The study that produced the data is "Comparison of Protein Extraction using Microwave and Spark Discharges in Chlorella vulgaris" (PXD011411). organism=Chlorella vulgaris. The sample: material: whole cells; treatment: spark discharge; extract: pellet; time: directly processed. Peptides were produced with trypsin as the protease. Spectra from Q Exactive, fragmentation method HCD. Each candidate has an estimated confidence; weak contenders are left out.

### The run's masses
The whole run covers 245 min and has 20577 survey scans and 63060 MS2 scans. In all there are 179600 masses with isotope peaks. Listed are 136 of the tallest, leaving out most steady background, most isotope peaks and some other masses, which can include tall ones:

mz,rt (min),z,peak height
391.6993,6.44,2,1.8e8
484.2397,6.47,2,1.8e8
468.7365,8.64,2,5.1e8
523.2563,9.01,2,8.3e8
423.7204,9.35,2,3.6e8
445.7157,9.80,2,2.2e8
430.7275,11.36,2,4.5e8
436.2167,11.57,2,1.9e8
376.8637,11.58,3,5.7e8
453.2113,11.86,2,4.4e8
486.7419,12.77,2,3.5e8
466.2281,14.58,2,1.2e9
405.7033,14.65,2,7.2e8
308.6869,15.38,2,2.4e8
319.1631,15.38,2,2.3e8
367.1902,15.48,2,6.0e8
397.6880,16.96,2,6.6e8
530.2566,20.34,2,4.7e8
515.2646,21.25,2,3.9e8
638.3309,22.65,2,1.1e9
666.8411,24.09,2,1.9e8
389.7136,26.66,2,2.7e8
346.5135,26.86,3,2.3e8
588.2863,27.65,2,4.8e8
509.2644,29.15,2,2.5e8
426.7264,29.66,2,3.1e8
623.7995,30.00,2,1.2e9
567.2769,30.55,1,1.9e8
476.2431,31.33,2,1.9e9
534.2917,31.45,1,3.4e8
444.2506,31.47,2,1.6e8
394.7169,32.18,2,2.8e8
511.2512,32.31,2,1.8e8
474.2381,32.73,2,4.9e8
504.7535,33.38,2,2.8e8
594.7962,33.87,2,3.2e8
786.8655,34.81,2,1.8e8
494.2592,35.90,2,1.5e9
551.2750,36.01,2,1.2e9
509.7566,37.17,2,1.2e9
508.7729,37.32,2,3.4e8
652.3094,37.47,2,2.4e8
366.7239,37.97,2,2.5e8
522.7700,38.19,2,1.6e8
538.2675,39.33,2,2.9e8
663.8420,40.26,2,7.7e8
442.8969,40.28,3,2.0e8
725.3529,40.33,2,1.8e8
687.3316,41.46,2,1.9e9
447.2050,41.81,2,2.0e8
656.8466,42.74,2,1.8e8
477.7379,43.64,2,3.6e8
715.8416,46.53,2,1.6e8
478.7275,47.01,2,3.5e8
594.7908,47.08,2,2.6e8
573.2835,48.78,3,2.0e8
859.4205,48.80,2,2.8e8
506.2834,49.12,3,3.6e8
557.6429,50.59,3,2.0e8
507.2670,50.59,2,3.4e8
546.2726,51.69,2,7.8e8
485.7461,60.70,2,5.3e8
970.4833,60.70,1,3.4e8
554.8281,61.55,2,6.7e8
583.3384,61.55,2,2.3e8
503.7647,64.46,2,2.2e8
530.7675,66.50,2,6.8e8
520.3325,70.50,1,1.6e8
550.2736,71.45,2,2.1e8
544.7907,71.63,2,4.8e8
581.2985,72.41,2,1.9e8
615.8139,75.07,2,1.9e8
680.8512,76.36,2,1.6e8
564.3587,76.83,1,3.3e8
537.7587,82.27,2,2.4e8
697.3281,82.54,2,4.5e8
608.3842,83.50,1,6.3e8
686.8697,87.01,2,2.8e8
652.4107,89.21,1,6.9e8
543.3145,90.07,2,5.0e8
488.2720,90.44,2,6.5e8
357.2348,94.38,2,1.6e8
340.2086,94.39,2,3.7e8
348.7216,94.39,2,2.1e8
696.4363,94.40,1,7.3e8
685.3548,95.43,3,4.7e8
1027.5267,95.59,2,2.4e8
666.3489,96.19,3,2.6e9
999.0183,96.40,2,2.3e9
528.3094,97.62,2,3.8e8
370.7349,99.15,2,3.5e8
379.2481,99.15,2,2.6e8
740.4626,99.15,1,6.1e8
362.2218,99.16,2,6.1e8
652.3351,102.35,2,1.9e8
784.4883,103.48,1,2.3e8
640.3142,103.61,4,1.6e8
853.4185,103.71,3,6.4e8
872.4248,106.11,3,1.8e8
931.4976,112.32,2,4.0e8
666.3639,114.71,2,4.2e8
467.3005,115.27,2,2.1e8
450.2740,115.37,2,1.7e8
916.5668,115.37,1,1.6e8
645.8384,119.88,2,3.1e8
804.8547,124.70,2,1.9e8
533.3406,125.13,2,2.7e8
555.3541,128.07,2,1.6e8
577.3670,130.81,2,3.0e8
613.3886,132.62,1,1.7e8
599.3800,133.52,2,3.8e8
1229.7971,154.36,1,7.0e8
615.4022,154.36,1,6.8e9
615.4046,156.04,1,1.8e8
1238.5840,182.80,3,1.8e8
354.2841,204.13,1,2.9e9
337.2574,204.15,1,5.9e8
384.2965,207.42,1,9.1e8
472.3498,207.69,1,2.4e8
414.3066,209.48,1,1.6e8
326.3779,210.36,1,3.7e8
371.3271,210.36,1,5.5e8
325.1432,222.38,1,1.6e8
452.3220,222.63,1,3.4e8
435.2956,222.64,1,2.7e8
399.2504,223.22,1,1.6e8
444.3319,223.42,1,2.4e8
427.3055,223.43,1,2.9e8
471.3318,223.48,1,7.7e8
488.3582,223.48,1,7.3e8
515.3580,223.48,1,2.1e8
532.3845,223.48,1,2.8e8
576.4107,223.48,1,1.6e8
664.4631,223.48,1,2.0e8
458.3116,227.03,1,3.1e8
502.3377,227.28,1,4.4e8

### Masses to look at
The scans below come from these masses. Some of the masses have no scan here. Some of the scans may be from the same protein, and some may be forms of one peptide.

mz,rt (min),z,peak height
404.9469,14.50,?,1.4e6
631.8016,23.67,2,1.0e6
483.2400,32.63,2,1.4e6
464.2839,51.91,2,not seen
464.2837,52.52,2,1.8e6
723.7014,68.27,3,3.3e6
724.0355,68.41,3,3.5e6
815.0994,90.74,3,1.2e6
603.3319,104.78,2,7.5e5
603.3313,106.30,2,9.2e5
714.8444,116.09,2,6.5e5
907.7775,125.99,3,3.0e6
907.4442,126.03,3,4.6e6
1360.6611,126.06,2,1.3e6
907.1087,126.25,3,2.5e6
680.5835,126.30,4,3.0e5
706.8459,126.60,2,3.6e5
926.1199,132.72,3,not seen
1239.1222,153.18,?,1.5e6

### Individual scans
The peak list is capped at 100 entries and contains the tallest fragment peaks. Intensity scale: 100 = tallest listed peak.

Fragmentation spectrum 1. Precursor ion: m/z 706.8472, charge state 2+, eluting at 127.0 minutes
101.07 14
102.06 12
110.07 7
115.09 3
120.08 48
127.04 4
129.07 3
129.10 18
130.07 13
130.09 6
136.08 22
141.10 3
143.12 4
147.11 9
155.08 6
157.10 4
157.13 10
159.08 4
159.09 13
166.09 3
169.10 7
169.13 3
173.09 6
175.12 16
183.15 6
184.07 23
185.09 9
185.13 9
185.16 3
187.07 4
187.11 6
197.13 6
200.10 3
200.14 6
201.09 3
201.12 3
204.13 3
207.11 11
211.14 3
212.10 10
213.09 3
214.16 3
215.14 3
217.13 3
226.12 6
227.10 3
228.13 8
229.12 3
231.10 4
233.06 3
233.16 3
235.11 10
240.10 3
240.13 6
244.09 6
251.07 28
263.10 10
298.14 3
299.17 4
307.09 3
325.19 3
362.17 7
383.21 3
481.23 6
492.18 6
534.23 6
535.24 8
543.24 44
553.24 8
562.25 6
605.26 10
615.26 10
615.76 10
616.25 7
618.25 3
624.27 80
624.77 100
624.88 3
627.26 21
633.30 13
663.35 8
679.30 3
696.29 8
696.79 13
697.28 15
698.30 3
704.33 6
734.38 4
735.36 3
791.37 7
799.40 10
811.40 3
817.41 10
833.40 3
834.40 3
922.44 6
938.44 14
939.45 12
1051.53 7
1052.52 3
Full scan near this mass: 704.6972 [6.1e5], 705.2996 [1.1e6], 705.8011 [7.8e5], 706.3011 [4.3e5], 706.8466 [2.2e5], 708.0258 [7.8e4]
Interpreted peaks:
175.12	y1 +R
791.37	y6
938.44	y7 +F
1051.53	y8 +I
263.10	b2 +FD
362.17	b3 +V
235.11	a2
101.07	imm. Q
102.06	imm. E
120.08	imm. F
Call: FDVIFLDEQMR
Estimated confidence: 0.90
Source protein: Plastid lipid-associated protein/fibrillin conserved domain-containing protein (D9Q98_000216, A0A9D4Z1C5)

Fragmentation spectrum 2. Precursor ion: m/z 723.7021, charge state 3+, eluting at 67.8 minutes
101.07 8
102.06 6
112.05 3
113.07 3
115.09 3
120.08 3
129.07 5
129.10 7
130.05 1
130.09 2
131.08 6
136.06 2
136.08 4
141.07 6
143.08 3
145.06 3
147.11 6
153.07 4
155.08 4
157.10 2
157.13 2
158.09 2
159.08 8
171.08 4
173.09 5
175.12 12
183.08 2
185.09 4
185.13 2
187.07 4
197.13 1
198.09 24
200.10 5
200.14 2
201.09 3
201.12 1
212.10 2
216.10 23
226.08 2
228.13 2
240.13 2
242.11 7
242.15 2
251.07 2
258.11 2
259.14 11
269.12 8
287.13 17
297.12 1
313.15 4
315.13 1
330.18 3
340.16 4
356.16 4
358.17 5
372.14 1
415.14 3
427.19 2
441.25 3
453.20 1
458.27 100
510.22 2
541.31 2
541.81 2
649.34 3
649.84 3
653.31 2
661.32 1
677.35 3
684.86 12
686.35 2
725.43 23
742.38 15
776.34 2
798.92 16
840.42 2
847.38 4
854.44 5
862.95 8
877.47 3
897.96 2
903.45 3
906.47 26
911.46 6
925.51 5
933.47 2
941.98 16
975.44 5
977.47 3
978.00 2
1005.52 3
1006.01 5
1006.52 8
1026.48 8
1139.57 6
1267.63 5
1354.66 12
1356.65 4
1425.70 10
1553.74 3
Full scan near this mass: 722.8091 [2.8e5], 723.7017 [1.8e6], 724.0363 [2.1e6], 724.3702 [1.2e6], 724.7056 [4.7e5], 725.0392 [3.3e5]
Interpreted peaks:
175.12	y1 +R
458.27	y4 +PSV
925.51	y9
541.31	y10 2+ +R
649.34	y12 2+ +SE
684.86	y13 2+ +A
742.38	y14 2+ +D
798.92	y15 2+ +L
862.95	y16 2+ +Q
906.47	y17 2+ +S
941.98	y18 2+ +A
1006.01	y20 2+ +GA
159.08	b2 +AS
216.10	b3 +G
287.13	b4 +A
358.17	b5 +A
686.35	b8 +SQL
158.09	y1-NH3
441.25	y4-NH3
854.44	y16-NH3 2+
897.96	y17-NH3 2+
933.47	y18-NH3 2+
141.07	b2-H2O
198.09	b3-H2O
269.12	b4-H2O
340.16	b5-H2O
427.19	b6-H2O
131.08	a2
259.14	a4
330.18	a5
115.09	internal AA-CO
129.07	internal GA
143.08	internal AA
145.06	internal SG
157.10	internal PS-CO
157.13	internal LA-CO
185.09	internal PS
185.13	internal LA
187.07	internal DA
200.10	internal GAA
242.15	internal QL
258.11	internal AAD
101.07	imm. Q
102.06	imm. E
541.81	y10 2+ isotope
649.84	y12 2+ isotope
1006.52	y20 2+ isotope
Call: ASGAASQLDASERPLAADPSVR
Estimated confidence: 0.99
Source protein: Plastid lipid-associated protein/fibrillin conserved domain-containing protein (D9Q98_000216, A0A9D4Z1C5)

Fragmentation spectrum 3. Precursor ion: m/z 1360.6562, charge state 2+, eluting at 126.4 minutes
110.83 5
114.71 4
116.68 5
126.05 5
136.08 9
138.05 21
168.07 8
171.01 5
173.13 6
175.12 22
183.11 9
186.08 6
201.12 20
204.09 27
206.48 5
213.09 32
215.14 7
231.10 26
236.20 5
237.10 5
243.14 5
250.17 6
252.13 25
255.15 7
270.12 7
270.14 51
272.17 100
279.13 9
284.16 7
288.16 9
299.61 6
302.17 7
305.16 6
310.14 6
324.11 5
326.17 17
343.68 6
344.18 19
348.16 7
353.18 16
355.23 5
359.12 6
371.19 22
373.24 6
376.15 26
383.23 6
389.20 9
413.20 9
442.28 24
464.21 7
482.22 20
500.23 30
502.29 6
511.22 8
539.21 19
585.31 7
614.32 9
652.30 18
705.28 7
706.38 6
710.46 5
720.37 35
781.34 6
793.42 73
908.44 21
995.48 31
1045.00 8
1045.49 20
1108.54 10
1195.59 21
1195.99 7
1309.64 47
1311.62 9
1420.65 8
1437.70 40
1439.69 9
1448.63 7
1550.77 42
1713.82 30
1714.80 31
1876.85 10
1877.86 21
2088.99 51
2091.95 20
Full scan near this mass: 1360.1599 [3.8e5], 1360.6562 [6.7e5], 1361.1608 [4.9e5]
Interpreted peaks:
175.12	y1 +R
272.17	y2 +P
442.28	y4 +GI
706.38	y6 +TY
793.42	y7 +S
908.44	y8 +D
995.48	y9 +S
1108.54	y10 +L
1195.59	y11 +S
1309.64	y12 +N
1437.70	y13 +Q
1550.77	y14 +L
1713.82	y15 +Y
2088.99	y18 +PDY
1045.00	y18 2+
201.12	b2 +LS
288.16	b3 +S
502.29	b5 +IT
255.15	y2-NH3
1420.65	y13-NH3
183.11	b2-H2O
270.14	b3-H2O
383.23	b4-H2O
173.13	a2
213.09	internal PD
215.14	internal IT
231.10	internal TE
284.16	internal SIT-H2O
302.17	internal SIT
326.17	internal ITE-H2O
344.18	internal ITE
376.15	internal PDY
389.20	internal SSIT
539.21	internal PDYY
652.30	internal PDYYL
136.08	imm. Y
1045.49	y18 2+ isotope
Call: LSSITEPDYYLQNSLSDSTYGIPR with an M+1 precursor
Estimated confidence: 0.99
Source protein: Plastid lipid-associated protein/fibrillin conserved domain-containing protein (D9Q98_000216, A0A9D4Z1C5)

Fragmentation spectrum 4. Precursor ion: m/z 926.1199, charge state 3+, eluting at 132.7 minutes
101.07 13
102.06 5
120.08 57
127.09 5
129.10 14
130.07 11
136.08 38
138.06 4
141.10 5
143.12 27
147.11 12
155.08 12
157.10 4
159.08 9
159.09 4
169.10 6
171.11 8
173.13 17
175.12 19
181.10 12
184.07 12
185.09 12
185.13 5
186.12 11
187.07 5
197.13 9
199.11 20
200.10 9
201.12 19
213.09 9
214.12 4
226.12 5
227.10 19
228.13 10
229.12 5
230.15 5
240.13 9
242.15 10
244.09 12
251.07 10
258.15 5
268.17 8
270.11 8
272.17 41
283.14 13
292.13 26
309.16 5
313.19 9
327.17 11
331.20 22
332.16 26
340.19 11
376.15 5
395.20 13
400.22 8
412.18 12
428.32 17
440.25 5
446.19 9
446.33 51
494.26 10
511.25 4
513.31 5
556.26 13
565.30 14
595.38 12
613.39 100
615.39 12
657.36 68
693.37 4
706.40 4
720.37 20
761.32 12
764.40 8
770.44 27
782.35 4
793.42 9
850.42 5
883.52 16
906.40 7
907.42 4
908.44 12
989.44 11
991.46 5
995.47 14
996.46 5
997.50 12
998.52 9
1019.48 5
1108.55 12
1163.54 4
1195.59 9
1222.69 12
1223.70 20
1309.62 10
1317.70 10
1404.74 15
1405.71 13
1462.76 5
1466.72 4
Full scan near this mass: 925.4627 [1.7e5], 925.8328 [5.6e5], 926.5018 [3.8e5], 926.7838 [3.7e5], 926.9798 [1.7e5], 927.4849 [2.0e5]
Interpreted peaks:
175.12	y1 +R
272.17	y2 +P
706.40	y6
793.42	y7 +S
908.44	y8 +D
995.47	y9 +S
1108.55	y10 +L
1195.59	y11 +S
1309.62	y12 +N
996.46	y17 2+
171.11	b1 +[Carbamidomethyl]-L
258.15	b2 +S
240.13	b2-H2O
327.17	b3-H2O
440.25	b4-H2O
143.12	a1
230.15	a2
101.07	imm. Q
102.06	imm. E
136.08	imm. Y
Call: [Carbamidomethyl]-LSSITEPDYYLQNSLSDSTYGIPR
Estimated confidence: 0.90
Source protein: Plastid lipid-associated protein/fibrillin conserved domain-containing protein (D9Q98_000216, A0A9D4Z1C5)

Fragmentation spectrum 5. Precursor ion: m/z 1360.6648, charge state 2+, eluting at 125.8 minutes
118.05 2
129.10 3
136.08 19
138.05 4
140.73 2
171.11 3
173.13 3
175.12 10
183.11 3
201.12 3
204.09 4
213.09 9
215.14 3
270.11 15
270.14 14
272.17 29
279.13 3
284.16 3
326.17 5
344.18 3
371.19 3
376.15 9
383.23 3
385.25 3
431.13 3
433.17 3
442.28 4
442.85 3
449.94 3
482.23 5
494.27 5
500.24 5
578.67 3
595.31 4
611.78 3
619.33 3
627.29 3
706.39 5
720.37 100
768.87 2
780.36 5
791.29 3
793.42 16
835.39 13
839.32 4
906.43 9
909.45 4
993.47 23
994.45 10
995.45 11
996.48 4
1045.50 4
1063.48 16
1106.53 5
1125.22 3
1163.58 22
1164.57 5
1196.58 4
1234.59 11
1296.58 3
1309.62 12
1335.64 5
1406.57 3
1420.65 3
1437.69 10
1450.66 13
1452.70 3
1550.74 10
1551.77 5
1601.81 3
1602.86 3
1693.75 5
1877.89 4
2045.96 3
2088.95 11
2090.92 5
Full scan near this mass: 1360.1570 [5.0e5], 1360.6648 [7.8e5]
Interpreted peaks:
175.12	y1 +R
272.17	y2 +P
385.25	y3 +I
442.28	y4 +G
706.39	y6 +TY
793.42	y7 +S
1309.62	y12
1437.69	y13 +Q
996.48	y17 2+
2088.95	y18 +P
201.12	b2 +LS
1420.65	y13-NH3
183.11	b2-H2O
270.14	b3-H2O
383.23	b4-H2O
173.13	a2
326.17	internal ITE-H2O
344.18	internal ITE
376.15	internal PDY
780.36	internal PDYYLQ
136.08	imm. Y
Call: LSSITEPDYYLQNSLSDSTYGIPR with an M+1 precursor
Estimated confidence: 0.75
Alternative assignments: LSSITEPDYYLQ[Deamidated]NSLSDSTYGIPR - 0.10
Source protein: Plastid lipid-associated protein/fibrillin conserved domain-containing protein (D9Q98_000216, A0A9D4Z1C5)

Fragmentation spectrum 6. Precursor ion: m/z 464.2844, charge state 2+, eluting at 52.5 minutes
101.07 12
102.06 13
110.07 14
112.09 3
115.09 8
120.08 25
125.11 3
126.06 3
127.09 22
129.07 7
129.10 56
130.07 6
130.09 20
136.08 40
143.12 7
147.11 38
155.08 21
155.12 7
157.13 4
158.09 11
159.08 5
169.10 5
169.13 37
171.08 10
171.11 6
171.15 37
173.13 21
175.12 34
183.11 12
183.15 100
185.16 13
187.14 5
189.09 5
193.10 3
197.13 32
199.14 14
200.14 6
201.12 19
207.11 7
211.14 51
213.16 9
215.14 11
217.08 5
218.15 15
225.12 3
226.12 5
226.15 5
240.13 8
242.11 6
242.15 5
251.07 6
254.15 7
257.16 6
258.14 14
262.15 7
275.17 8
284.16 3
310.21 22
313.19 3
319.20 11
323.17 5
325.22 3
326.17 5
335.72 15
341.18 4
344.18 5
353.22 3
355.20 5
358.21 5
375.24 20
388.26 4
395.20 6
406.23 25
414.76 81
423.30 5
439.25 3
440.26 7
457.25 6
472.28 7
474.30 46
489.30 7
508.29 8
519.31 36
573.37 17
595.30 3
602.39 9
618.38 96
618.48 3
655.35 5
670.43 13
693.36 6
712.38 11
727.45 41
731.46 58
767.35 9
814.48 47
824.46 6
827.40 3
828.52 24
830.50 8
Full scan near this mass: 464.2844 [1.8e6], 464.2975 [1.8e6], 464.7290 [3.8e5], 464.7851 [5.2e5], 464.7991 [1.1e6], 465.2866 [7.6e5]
Interpreted peaks:
175.12	y1 +R
262.15	y2 +S
375.24	y3 +L
474.30	y4 +V
573.37	y5 +V
670.43	y6 +P
335.72	y6 2+
727.45	y7 +G
814.48	y8 +S
201.12	b2 +LS
258.14	b3 +G
355.20	b4 +P
158.09	y1-NH3
358.21	y3-NH3
183.11	b2-H2O
240.13	b3-H2O
173.13	a2
242.11	internal SGP
254.15	internal GPV
341.18	internal SGPV
353.22	internal GPVV
112.09	imm. R-NH3
Call: LSGPVVLSR
Estimated confidence: 0.99
Source protein: Plastid lipid-associated protein/fibrillin conserved domain-containing protein (D9Q98_000216, A0A9D4Z1C5)

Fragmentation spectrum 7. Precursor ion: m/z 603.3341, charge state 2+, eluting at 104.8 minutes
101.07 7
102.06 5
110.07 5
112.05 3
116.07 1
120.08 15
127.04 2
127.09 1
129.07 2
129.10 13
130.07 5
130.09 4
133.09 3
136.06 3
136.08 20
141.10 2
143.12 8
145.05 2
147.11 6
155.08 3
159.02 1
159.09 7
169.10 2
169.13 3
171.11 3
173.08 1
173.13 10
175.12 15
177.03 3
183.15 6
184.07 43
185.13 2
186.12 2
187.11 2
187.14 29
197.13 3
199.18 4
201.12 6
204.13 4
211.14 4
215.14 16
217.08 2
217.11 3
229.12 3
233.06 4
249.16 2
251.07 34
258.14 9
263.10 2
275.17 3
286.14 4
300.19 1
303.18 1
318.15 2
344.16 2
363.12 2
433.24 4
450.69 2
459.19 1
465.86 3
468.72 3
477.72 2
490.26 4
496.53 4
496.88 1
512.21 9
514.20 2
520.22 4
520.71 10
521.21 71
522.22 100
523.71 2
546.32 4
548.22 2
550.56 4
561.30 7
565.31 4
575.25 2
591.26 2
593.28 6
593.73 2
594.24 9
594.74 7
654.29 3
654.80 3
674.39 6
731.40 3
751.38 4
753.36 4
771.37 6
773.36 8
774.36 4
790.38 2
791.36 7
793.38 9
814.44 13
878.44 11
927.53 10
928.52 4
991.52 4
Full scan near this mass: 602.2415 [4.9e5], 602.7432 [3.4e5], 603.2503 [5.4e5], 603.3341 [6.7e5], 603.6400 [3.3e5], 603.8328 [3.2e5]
Interpreted peaks:
175.12	y1 +R
490.26	y4 +SLD
561.30	y5 +A
674.39	y6 +L
878.44	y8 +GM[Oxidation]
991.52	y9 +I
215.14	b2 +TL
814.44	y8-CH4SO
197.13	b2-H2O
187.14	a2
Call: TLIGM[Oxidation]LASLDR
Estimated confidence: 0.90
Source protein: Plastid lipid-associated protein/fibrillin conserved domain-containing protein (D9Q98_000216, A0A9D4Z1C5)

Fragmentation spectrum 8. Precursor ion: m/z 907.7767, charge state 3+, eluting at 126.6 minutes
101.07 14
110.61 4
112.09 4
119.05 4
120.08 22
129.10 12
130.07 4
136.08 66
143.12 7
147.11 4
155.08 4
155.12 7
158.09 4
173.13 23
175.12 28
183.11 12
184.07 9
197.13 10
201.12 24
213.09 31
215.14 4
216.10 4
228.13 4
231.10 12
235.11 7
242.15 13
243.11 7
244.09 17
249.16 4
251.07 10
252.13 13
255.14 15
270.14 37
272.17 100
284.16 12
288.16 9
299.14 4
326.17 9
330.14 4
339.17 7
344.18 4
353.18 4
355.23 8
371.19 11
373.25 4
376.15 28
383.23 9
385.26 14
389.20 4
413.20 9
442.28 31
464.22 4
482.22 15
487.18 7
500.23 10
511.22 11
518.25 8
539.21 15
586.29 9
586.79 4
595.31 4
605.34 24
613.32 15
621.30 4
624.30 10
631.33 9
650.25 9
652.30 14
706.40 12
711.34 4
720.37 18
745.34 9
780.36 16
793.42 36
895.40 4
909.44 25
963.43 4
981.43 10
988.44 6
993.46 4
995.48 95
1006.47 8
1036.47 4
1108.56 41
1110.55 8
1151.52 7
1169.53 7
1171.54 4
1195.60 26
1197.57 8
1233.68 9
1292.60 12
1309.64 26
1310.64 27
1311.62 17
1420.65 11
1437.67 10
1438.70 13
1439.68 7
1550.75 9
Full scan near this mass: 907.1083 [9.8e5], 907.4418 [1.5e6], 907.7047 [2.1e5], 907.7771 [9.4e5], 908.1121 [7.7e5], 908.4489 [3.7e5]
Interpreted peaks:
175.12	y1 +R
272.17	y2 +P
385.26	y3 +I
442.28	y4 +G
605.34	y5 +Y
793.42	y7 +ST
995.48	y9 +SD
1108.56	y10 +L
1195.60	y11 +S
1309.64	y12 +N
201.12	b2 +LS
288.16	b3 +S
631.33	b6 +ITE
1006.47	b9 +PDY
1169.53	b10 +Y
158.09	y1-NH3
255.14	y2-NH3
183.11	b2-H2O
270.14	b3-H2O
383.23	b4-H2O
613.32	b6-H2O
1151.52	b10-H2O
173.13	a2
197.13	internal IT-H2O
213.09	internal PD
215.14	internal IT
231.10	internal TE
242.15	internal LQ
243.11	internal QN
326.17	internal ITE-H2O
330.14	internal QNS
344.18	internal ITE
376.15	internal PDY
389.20	internal SSIT
539.21	internal PDYY
652.30	internal PDYYL
780.36	internal PDYYLQ
101.07	imm. Q
112.09	imm. R-NH3
136.08	imm. Y
1310.64	y12 isotope
Call: LSSITEPDYYLQNSLSDSTYGIPR with an M+2 precursor
Estimated confidence: 0.95
Source protein: Plastid lipid-associated protein/fibrillin conserved domain-containing protein (D9Q98_000216, A0A9D4Z1C5)

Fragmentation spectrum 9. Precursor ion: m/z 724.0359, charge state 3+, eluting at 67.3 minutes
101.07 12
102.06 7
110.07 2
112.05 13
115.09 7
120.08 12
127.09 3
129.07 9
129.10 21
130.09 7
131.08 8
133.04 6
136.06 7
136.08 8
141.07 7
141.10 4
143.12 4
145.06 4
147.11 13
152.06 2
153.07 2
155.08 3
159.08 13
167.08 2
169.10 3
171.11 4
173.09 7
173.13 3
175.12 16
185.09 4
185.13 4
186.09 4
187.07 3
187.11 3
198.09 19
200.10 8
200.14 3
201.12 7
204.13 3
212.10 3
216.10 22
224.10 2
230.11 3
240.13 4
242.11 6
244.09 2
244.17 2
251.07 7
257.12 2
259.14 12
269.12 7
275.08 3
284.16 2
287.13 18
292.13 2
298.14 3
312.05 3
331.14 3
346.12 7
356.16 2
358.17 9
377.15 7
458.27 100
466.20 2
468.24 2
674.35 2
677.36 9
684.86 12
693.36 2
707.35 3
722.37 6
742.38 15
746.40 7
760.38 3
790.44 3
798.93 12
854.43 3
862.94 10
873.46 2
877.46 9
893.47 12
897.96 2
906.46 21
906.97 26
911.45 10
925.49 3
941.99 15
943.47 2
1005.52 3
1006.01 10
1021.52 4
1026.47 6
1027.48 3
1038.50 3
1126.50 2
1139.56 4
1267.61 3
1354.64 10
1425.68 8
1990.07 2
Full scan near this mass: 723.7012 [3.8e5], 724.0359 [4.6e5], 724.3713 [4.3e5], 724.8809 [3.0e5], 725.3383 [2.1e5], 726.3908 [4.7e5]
Interpreted peaks:
175.12	y1 +R
458.27	y4 +PSV
684.86	y13 2+
742.38	y14 2+ +D
798.93	y15 2+ +L
862.94	y16 2+ +Q
906.46	y17 2+ +S
941.99	y18 2+ +A
1006.01	y20 2+ +GA
159.08	b2 +AS
216.10	b3 +G
287.13	b4 +A
358.17	b5 +A
854.43	y16-NH3 2+
141.07	b2-H2O
198.09	b3-H2O
269.12	b4-H2O
131.08	a2
259.14	a4
129.07	internal GA
145.06	internal SG
167.08	internal PS-H2O
169.10	internal SV-H2O
185.09	internal PS
185.13	internal LA
187.07	internal DA
187.11	internal SV
200.10	internal GAA
212.10	internal AAS-H2O
230.11	internal AAS
284.16	internal PSV
468.24	internal PLAAD
101.07	imm. Q
102.06	imm. E
906.97	y17 2+ isotope
Call: ASGAASQLDASERPLAADPSVR with an M+1 precursor
Estimated confidence: 0.90
Source protein: Plastid lipid-associated protein/fibrillin conserved domain-containing protein (D9Q98_000216, A0A9D4Z1C5)

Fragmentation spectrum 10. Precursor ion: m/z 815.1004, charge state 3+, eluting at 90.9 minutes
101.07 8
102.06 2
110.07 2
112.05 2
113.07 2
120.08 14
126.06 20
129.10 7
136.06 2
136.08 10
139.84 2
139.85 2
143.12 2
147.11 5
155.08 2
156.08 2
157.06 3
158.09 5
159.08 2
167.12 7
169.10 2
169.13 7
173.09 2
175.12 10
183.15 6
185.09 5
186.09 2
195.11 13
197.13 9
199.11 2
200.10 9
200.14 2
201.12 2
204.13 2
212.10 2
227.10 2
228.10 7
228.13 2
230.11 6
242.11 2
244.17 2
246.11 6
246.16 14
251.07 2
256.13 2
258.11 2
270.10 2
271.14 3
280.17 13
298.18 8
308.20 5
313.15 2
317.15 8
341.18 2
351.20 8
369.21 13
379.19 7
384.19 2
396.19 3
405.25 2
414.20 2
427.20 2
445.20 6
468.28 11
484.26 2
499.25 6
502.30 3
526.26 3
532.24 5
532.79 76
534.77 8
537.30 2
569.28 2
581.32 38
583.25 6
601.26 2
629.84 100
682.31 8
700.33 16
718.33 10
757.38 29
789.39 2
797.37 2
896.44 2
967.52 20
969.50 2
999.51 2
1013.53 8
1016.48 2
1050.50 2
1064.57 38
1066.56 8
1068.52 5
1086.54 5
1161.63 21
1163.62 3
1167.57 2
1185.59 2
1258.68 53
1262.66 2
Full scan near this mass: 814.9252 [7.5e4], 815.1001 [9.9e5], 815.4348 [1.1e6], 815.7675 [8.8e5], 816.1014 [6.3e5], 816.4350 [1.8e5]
Interpreted peaks:
175.12	y1 +R
246.16	y2 +A
757.38	y7
379.19	y7 2+
967.52	y9 +PI
484.26	y9 2+
1064.57	y10 +P
532.79	y10 2+
1161.63	y11 +P
581.32	y11 2+
1258.68	y12 +P
629.84	y12 2+
246.11	b3 +SSA
317.15	b4 +A
445.20	b5 +Q
532.24	b6 +S
718.33	b8 +SV
1086.54	b12
158.09	y1-NH3
157.06	b2-H2O
228.10	b3-H2O
427.20	b5-H2O
601.26	b7-H2O
700.33	b8-H2O
797.37	b9-H2O
896.44	b10-H2O
155.08	internal TA-H2O
159.08	internal SA
167.12	internal PP-CO
169.13	internal VP-CO
173.09	internal TA
185.09	internal PS
195.11	internal PP
197.13	internal VP
199.11	internal TP
200.10	internal AQ
201.12	internal VT
212.10	internal SAA-H2O
227.10	internal PE
230.11	internal SAA
271.14	internal AAQ
280.17	internal PVT-H2O
298.18	internal PVT
308.20	internal PPI
369.21	internal PVTA
405.25	internal PPPI
468.28	internal PVTAV
502.30	internal PPPPI
101.07	imm. Q
102.06	imm. E
Call: SSAAQSSVPVTAVPPPPIPSTPEAR
Estimated confidence: 0.99
Source protein: Plastid lipid-associated protein/fibrillin conserved domain-containing protein (D9Q98_000216, A0A9D4Z1C5)

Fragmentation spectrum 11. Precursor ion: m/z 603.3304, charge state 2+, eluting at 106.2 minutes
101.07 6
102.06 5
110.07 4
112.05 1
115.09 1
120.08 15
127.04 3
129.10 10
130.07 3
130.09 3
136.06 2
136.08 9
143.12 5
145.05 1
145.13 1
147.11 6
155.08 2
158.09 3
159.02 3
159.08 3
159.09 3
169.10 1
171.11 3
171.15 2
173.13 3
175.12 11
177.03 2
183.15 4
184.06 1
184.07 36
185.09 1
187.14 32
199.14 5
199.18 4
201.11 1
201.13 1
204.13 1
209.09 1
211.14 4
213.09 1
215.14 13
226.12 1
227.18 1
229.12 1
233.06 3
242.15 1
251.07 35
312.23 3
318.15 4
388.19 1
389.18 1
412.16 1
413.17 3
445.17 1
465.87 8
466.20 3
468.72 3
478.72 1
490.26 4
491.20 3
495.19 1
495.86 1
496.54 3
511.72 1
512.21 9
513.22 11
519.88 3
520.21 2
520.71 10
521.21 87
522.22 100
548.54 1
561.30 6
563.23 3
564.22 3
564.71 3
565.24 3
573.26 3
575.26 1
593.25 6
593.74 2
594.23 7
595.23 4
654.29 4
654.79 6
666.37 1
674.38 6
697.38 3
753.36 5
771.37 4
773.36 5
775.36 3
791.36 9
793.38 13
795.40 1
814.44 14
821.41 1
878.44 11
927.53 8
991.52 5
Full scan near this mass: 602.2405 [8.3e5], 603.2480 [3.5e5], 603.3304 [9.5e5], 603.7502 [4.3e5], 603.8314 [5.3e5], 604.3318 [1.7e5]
The same precursor as scan 7. The peaks in common include that scan's b2, y1, y4, y5, y6, y8 and y9.
Interpreted peaks:
175.12	y1 +R
490.26	y4 +SLD
561.30	y5 +A
674.38	y6 +L
821.41	y7 +M[Oxidation]
878.44	y8 +G
991.52	y9 +I
215.14	b2 +TL
158.09	y1-NH3
814.44	y8-CH4SO
927.53	y9-CH4SO
187.14	a2
Call: TLIGM[Oxidation]LASLDR
Estimated confidence: 0.90
Source protein: Plastid lipid-associated protein/fibrillin conserved domain-containing protein (D9Q98_000216, A0A9D4Z1C5)

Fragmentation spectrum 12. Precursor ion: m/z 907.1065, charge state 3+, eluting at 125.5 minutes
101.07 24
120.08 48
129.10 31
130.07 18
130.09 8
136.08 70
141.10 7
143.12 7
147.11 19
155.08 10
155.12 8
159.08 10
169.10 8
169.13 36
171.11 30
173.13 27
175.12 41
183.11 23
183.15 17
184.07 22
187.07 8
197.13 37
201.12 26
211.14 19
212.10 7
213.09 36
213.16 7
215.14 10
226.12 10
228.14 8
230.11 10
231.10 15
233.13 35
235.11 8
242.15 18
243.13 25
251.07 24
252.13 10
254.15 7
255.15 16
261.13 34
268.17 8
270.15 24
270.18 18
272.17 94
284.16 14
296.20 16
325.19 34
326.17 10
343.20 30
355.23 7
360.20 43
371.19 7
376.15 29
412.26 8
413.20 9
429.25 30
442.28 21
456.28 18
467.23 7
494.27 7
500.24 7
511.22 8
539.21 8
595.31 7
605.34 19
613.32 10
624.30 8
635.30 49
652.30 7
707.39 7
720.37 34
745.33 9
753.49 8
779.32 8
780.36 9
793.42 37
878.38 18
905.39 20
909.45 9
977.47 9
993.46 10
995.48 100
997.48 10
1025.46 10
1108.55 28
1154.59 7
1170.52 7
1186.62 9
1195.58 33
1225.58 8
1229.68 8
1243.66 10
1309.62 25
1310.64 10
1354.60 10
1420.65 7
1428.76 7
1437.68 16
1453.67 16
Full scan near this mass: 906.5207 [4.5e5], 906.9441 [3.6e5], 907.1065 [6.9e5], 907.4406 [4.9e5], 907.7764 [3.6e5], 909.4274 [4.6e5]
Against scan 4, the neutral mass is about 57.04 Da lighter. Recurring here: that scan's y1, y2, y7, y9, y10, y11 and y12.
Interpreted peaks:
175.12	y1 +R
272.17	y2 +P
442.28	y4 +GI
605.34	y5 +Y
793.42	y7 +ST
995.48	y9 +SD
1108.55	y10 +L
1195.58	y11 +S
1309.62	y12 +N
1437.68	y13 +Q
201.12	b2 +LS
255.15	y2-NH3
977.47	y9-H2O
1420.65	y13-NH3
183.11	b2-H2O
270.15	b3-H2O
613.32	b6-H2O
173.13	a2
268.17	internal GIP
376.15	internal PDY
539.21	internal PDYY
652.30	internal PDYYL
780.36	internal PDYYLQ
101.07	imm. Q
136.08	imm. Y
Call: LSSITEPDYYLQNSLSDSTYGIPR
Estimated confidence: 0.90
Source protein: Plastid lipid-associated protein/fibrillin conserved domain-containing protein (D9Q98_000216, A0A9D4Z1C5)

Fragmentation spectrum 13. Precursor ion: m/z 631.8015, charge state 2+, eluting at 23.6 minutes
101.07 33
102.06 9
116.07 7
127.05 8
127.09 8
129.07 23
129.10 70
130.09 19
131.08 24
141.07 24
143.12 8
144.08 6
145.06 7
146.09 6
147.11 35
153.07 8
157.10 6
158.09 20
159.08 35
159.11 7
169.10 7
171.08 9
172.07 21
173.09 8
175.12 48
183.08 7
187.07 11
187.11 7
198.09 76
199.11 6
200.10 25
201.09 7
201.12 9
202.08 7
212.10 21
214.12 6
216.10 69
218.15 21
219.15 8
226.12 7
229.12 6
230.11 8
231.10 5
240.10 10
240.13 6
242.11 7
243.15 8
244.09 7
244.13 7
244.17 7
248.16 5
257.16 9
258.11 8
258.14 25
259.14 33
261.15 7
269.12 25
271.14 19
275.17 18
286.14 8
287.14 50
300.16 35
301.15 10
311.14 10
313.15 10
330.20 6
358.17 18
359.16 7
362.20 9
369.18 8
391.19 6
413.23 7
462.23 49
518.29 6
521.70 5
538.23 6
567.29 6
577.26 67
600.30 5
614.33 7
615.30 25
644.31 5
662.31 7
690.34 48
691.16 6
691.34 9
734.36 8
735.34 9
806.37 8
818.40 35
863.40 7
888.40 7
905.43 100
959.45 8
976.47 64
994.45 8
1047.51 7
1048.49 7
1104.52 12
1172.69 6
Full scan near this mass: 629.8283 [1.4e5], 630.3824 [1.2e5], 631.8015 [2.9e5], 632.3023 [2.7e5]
Compared with scan 2, the neutral mass is about 906.50 Da lighter. Shared peaks include that scan's b2, b3, b4, b5 and y1.
Interpreted peaks:
175.12	y1 +R
391.19	y3 +SE
462.23	y4 +A
577.26	y5 +D
690.34	y6 +L
818.40	y7 +Q
905.43	y8 +S
976.47	y9 +A
1047.51	y10 +A
1104.52	y11 +G
159.08	b2 +AS
216.10	b3 +G
287.14	b4 +A
358.17	b5 +A
959.45	b11
158.09	y1-NH3
888.40	y8-NH3
141.07	b2-H2O
198.09	b3-H2O
269.12	b4-H2O
131.08	a2
259.14	a4
127.05	internal SG-H2O
129.07	internal GA
145.06	internal SG
187.07	internal DA
200.10	internal GAA
201.12	internal LD-CO
212.10	internal AAS-H2O
229.12	internal LD
230.11	internal AAS
300.16	internal LDA
101.07	imm. Q
102.06	imm. E
Call: ASGAASQLDASER
Estimated confidence: 0.99
Source protein: Plastid lipid-associated protein/fibrillin conserved domain-containing protein (D9Q98_000216, A0A9D4Z1C5)

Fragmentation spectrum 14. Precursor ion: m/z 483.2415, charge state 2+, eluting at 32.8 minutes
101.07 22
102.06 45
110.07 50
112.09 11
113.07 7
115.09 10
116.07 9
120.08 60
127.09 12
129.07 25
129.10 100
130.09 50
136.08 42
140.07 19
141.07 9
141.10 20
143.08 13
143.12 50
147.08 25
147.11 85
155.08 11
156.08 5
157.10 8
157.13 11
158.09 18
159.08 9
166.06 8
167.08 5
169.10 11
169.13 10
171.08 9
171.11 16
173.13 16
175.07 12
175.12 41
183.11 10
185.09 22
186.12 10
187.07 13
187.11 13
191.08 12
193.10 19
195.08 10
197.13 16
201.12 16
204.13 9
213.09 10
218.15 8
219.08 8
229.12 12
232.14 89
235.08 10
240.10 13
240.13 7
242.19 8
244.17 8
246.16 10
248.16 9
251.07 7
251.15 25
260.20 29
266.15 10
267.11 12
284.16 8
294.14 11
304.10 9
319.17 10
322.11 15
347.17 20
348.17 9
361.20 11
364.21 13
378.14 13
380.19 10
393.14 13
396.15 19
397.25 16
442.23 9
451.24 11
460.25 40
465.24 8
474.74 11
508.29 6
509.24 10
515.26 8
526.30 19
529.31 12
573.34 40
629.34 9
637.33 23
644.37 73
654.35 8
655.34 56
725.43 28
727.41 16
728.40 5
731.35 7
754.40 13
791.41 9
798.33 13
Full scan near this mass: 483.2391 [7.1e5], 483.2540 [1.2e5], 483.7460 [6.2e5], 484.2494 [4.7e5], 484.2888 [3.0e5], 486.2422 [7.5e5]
Interpreted peaks:
175.12	y1 +R
232.14	y2 +G
347.17	y3 +D
460.25	y4 +L
573.34	y5 +L
644.37	y6 +A
791.41	y7 +M[Oxidation]
175.07	b2 +SS
322.11	b3 +M[Oxidation]
393.14	b4 +A
158.09	y1-NH3
727.41	y7-CH4SO
304.10	b3-H2O
442.23	b5-CH4SO
147.08	a2
451.24	precursor-CH4SO 2+
112.09	imm. R-NH3
Call: SSM[Oxidation]ALLDGR
Estimated confidence: 0.99
Source protein: Plastid lipid-associated protein/fibrillin conserved domain-containing protein (D9Q98_000216, A0A9D4Z1C5)

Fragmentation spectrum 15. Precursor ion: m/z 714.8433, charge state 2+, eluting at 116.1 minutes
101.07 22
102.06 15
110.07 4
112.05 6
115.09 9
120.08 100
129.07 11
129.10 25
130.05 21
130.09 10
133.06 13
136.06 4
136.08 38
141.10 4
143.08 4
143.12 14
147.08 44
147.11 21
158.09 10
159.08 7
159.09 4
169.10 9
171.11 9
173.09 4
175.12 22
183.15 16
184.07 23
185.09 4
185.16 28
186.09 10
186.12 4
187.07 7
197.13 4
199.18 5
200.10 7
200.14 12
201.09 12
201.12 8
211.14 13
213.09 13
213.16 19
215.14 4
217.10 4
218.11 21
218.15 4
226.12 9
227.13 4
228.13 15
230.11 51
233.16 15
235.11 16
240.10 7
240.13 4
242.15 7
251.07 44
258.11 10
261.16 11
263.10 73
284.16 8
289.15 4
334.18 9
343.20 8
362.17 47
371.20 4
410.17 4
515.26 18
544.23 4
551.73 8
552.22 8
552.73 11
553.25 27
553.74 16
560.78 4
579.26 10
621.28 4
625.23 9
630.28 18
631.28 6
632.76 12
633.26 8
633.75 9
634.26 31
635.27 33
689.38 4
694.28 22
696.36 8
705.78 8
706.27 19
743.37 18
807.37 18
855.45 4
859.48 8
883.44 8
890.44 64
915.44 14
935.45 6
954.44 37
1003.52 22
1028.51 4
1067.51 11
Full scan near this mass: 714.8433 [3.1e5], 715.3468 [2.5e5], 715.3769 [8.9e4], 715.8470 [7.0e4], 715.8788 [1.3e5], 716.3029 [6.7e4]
Compared with scan 1, this peptide measures about 15.99 Da heavier. The peaks in common include scan 1's b2, b3 and y1. Moved by the same mass: that scan's y6 to 807.37, y7 to 954.44, y8 to 1067.51.
Interpreted peaks:
175.12	y1 +R
579.26	y4 +EQM[Oxidation]
694.28	y5 +D
807.37	y6 +L
954.44	y7 +F
1067.51	y8 +I
263.10	b2 +FD
362.17	b3 +V
158.09	y1-NH3
630.28	y5-CH4SO
743.37	y6-CH4SO
890.44	y7-CH4SO
1003.52	y8-CH4SO
235.11	a2
334.18	a3
101.07	imm. Q
102.06	imm. E
120.08	imm. F
Call: FDVIFLDEQM[Oxidation]R
Estimated confidence: 0.99
Source protein: Plastid lipid-associated protein/fibrillin conserved domain-containing protein (D9Q98_000216, A0A9D4Z1C5)

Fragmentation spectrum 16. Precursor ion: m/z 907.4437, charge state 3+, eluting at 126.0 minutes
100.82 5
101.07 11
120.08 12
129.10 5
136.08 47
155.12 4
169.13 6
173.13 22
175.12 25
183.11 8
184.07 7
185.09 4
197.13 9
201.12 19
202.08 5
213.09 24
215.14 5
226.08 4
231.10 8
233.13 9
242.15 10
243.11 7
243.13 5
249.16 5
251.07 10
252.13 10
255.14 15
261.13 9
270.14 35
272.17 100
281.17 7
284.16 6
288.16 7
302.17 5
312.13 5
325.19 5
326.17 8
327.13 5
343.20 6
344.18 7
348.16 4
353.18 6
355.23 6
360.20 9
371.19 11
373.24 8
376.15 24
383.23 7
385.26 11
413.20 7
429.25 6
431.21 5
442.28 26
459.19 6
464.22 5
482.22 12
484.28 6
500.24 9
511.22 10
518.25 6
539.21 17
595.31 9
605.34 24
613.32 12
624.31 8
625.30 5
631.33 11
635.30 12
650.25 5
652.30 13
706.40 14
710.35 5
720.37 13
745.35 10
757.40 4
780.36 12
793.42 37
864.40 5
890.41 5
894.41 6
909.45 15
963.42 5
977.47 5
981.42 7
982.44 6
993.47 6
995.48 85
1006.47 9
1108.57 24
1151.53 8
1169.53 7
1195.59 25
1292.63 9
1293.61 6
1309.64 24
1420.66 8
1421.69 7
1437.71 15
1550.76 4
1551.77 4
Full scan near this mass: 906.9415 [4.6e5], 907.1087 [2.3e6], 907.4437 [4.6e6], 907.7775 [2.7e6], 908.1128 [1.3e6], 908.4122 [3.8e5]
Interpreted peaks:
175.12	y1 +R
272.17	y2 +P
385.26	y3 +I
442.28	y4 +G
605.34	y5 +Y
706.40	y6 +T
793.42	y7 +S
995.48	y9 +SD
1108.57	y10 +L
1195.59	y11 +S
1309.64	y12 +N
1437.71	y13 +Q
201.12	b2 +LS
288.16	b3 +S
631.33	b6 +ITE
1006.47	b9 +PDY
1169.53	b10 +Y
255.14	y2-NH3
977.47	y9-H2O
1420.66	y13-NH3
710.35	y13-H2O 2+
183.11	b2-H2O
270.14	b3-H2O
383.23	b4-H2O
484.28	b5-H2O
613.32	b6-H2O
1151.53	b10-H2O
173.13	a2
184.07	internal NS-H2O
185.09	internal PD-CO
197.13	internal IT-H2O
202.08	internal NS
213.09	internal PD
215.14	internal IT
231.10	internal TE
242.15	internal LQ
243.11	internal QN
284.16	internal SIT-H2O
302.17	internal SIT
326.17	internal ITE-H2O
327.13	internal YY
344.18	internal ITE
376.15	internal PDY
431.21	internal SITE
539.21	internal PDYY
652.30	internal PDYYL
780.36	internal PDYYLQ
101.07	imm. Q
136.08	imm. Y
Call: LSSITEPDYYLQNSLSDSTYGIPR with an M+1 precursor
Estimated confidence: 0.99
Source protein: Plastid lipid-associated protein/fibrillin conserved domain-containing protein (D9Q98_000216, A0A9D4Z1C5)

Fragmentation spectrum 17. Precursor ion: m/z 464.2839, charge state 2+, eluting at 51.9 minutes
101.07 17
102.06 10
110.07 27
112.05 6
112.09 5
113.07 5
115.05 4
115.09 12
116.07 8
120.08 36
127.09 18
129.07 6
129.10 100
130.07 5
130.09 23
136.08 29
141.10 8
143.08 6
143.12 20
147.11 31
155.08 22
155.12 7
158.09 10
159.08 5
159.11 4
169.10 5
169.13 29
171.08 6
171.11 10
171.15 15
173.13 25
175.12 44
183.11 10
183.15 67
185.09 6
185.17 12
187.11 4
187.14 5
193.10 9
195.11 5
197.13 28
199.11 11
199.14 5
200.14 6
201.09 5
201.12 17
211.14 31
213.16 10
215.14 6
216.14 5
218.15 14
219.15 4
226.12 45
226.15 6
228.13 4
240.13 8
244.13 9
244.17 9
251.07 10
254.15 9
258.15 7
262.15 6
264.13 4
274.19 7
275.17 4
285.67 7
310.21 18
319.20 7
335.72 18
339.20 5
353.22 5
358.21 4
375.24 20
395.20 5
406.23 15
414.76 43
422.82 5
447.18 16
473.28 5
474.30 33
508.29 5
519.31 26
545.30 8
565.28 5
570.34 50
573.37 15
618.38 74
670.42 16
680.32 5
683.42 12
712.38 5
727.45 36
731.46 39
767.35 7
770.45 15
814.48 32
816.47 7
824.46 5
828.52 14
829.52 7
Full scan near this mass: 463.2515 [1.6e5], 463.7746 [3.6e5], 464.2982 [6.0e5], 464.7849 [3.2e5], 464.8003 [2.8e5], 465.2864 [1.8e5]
Same precursor as scan 6. The peaks in common include scan 6's y2, y3, y4, y5, y6, y6 2+, y7 and y8.
Interpreted peaks:
175.12	y1 +R
262.15	y2 +S
375.24	y3 +L
474.30	y4 +V
573.37	y5 +V
670.42	y6 +P
335.72	y6 2+
727.45	y7 +G
814.48	y8 +S
201.12	b2 +LS
258.15	b3 +G
158.09	y1-NH3
358.21	y3-NH3
183.11	b2-H2O
240.13	b3-H2O
173.13	a2
112.09	imm. R-NH3
Call: LSGPVVLSR
Estimated confidence: 0.99
Source protein: Plastid lipid-associated protein/fibrillin conserved domain-containing protein (D9Q98_000216, A0A9D4Z1C5)

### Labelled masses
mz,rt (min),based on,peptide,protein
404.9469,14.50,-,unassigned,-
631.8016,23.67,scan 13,ASGAASQLDASER,Plastid lipid-associated protein/fibrillin conserved domain-containing protein (A0A9D4Z1C5)
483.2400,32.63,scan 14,SSM[Oxidation]ALLDGR,Plastid lipid-associated protein/fibrillin conserved domain-containing protein (A0A9D4Z1C5)
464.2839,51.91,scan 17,LSGPVVLSR,Plastid lipid-associated protein/fibrillin conserved domain-containing protein (A0A9D4Z1C5)
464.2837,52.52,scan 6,LSGPVVLSR,Plastid lipid-associated protein/fibrillin conserved domain-containing protein (A0A9D4Z1C5)
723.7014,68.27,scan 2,ASGAASQLDASERPLAADPSVR,Plastid lipid-associated protein/fibrillin conserved domain-containing protein (A0A9D4Z1C5)
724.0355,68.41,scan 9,ASGAASQLDASERPLAADPSVR with an M+1 precursor,Plastid lipid-associated protein/fibrillin conserved domain-containing protein (A0A9D4Z1C5)
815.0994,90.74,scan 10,SSAAQSSVPVTAVPPPPIPSTPEAR,Plastid lipid-associated protein/fibrillin conserved domain-containing protein (A0A9D4Z1C5)
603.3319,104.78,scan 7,TLIGM[Oxidation]LASLDR,Plastid lipid-associated protein/fibrillin conserved domain-containing protein (A0A9D4Z1C5)
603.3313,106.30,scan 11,TLIGM[Oxidation]LASLDR,Plastid lipid-associated protein/fibrillin conserved domain-containing protein (A0A9D4Z1C5)
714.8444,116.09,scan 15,FDVIFLDEQM[Oxidation]R,Plastid lipid-associated protein/fibrillin conserved domain-containing protein (A0A9D4Z1C5)
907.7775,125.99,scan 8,LSSITEPDYYLQNSLSDSTYGIPR with an M+2 precursor,Plastid lipid-associated protein/fibrillin conserved domain-containing protein (A0A9D4Z1C5)
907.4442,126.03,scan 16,LSSITEPDYYLQNSLSDSTYGIPR with an M+1 precursor,Plastid lipid-associated protein/fibrillin conserved domain-containing protein (A0A9D4Z1C5)
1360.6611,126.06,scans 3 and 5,LSSITEPDYYLQNSLSDSTYGIPR with an M+1 precursor,Plastid lipid-associated protein/fibrillin conserved domain-containing protein (A0A9D4Z1C5)
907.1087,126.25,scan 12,LSSITEPDYYLQNSLSDSTYGIPR,Plastid lipid-associated protein/fibrillin conserved domain-containing protein (A0A9D4Z1C5)
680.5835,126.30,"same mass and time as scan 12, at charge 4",LSSITEPDYYLQNSLSDSTYGIPR,Plastid lipid-associated protein/fibrillin conserved domain-containing protein (A0A9D4Z1C5)
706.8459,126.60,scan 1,FDVIFLDEQMR,Plastid lipid-associated protein/fibrillin conserved domain-containing protein (A0A9D4Z1C5)
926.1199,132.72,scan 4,[Carbamidomethyl]-LSSITEPDYYLQNSLSDSTYGIPR,Plastid lipid-associated protein/fibrillin conserved domain-containing protein (A0A9D4Z1C5)
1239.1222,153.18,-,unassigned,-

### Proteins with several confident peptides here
- Scans 1, 2, 3, 4, 5, 6, 7, 8, 9, 10, 11, 12, 13, 14, 15, 16 and 17: 8 peptides of Plastid lipid-associated protein/fibrillin conserved domain-containing protein (D9Q98_000216, A0A9D4Z1C5). These scans cover residues 308-332, 342-352, 374-382, 391-399, 529-539, 601-622 and 662-685 of its 738 residues.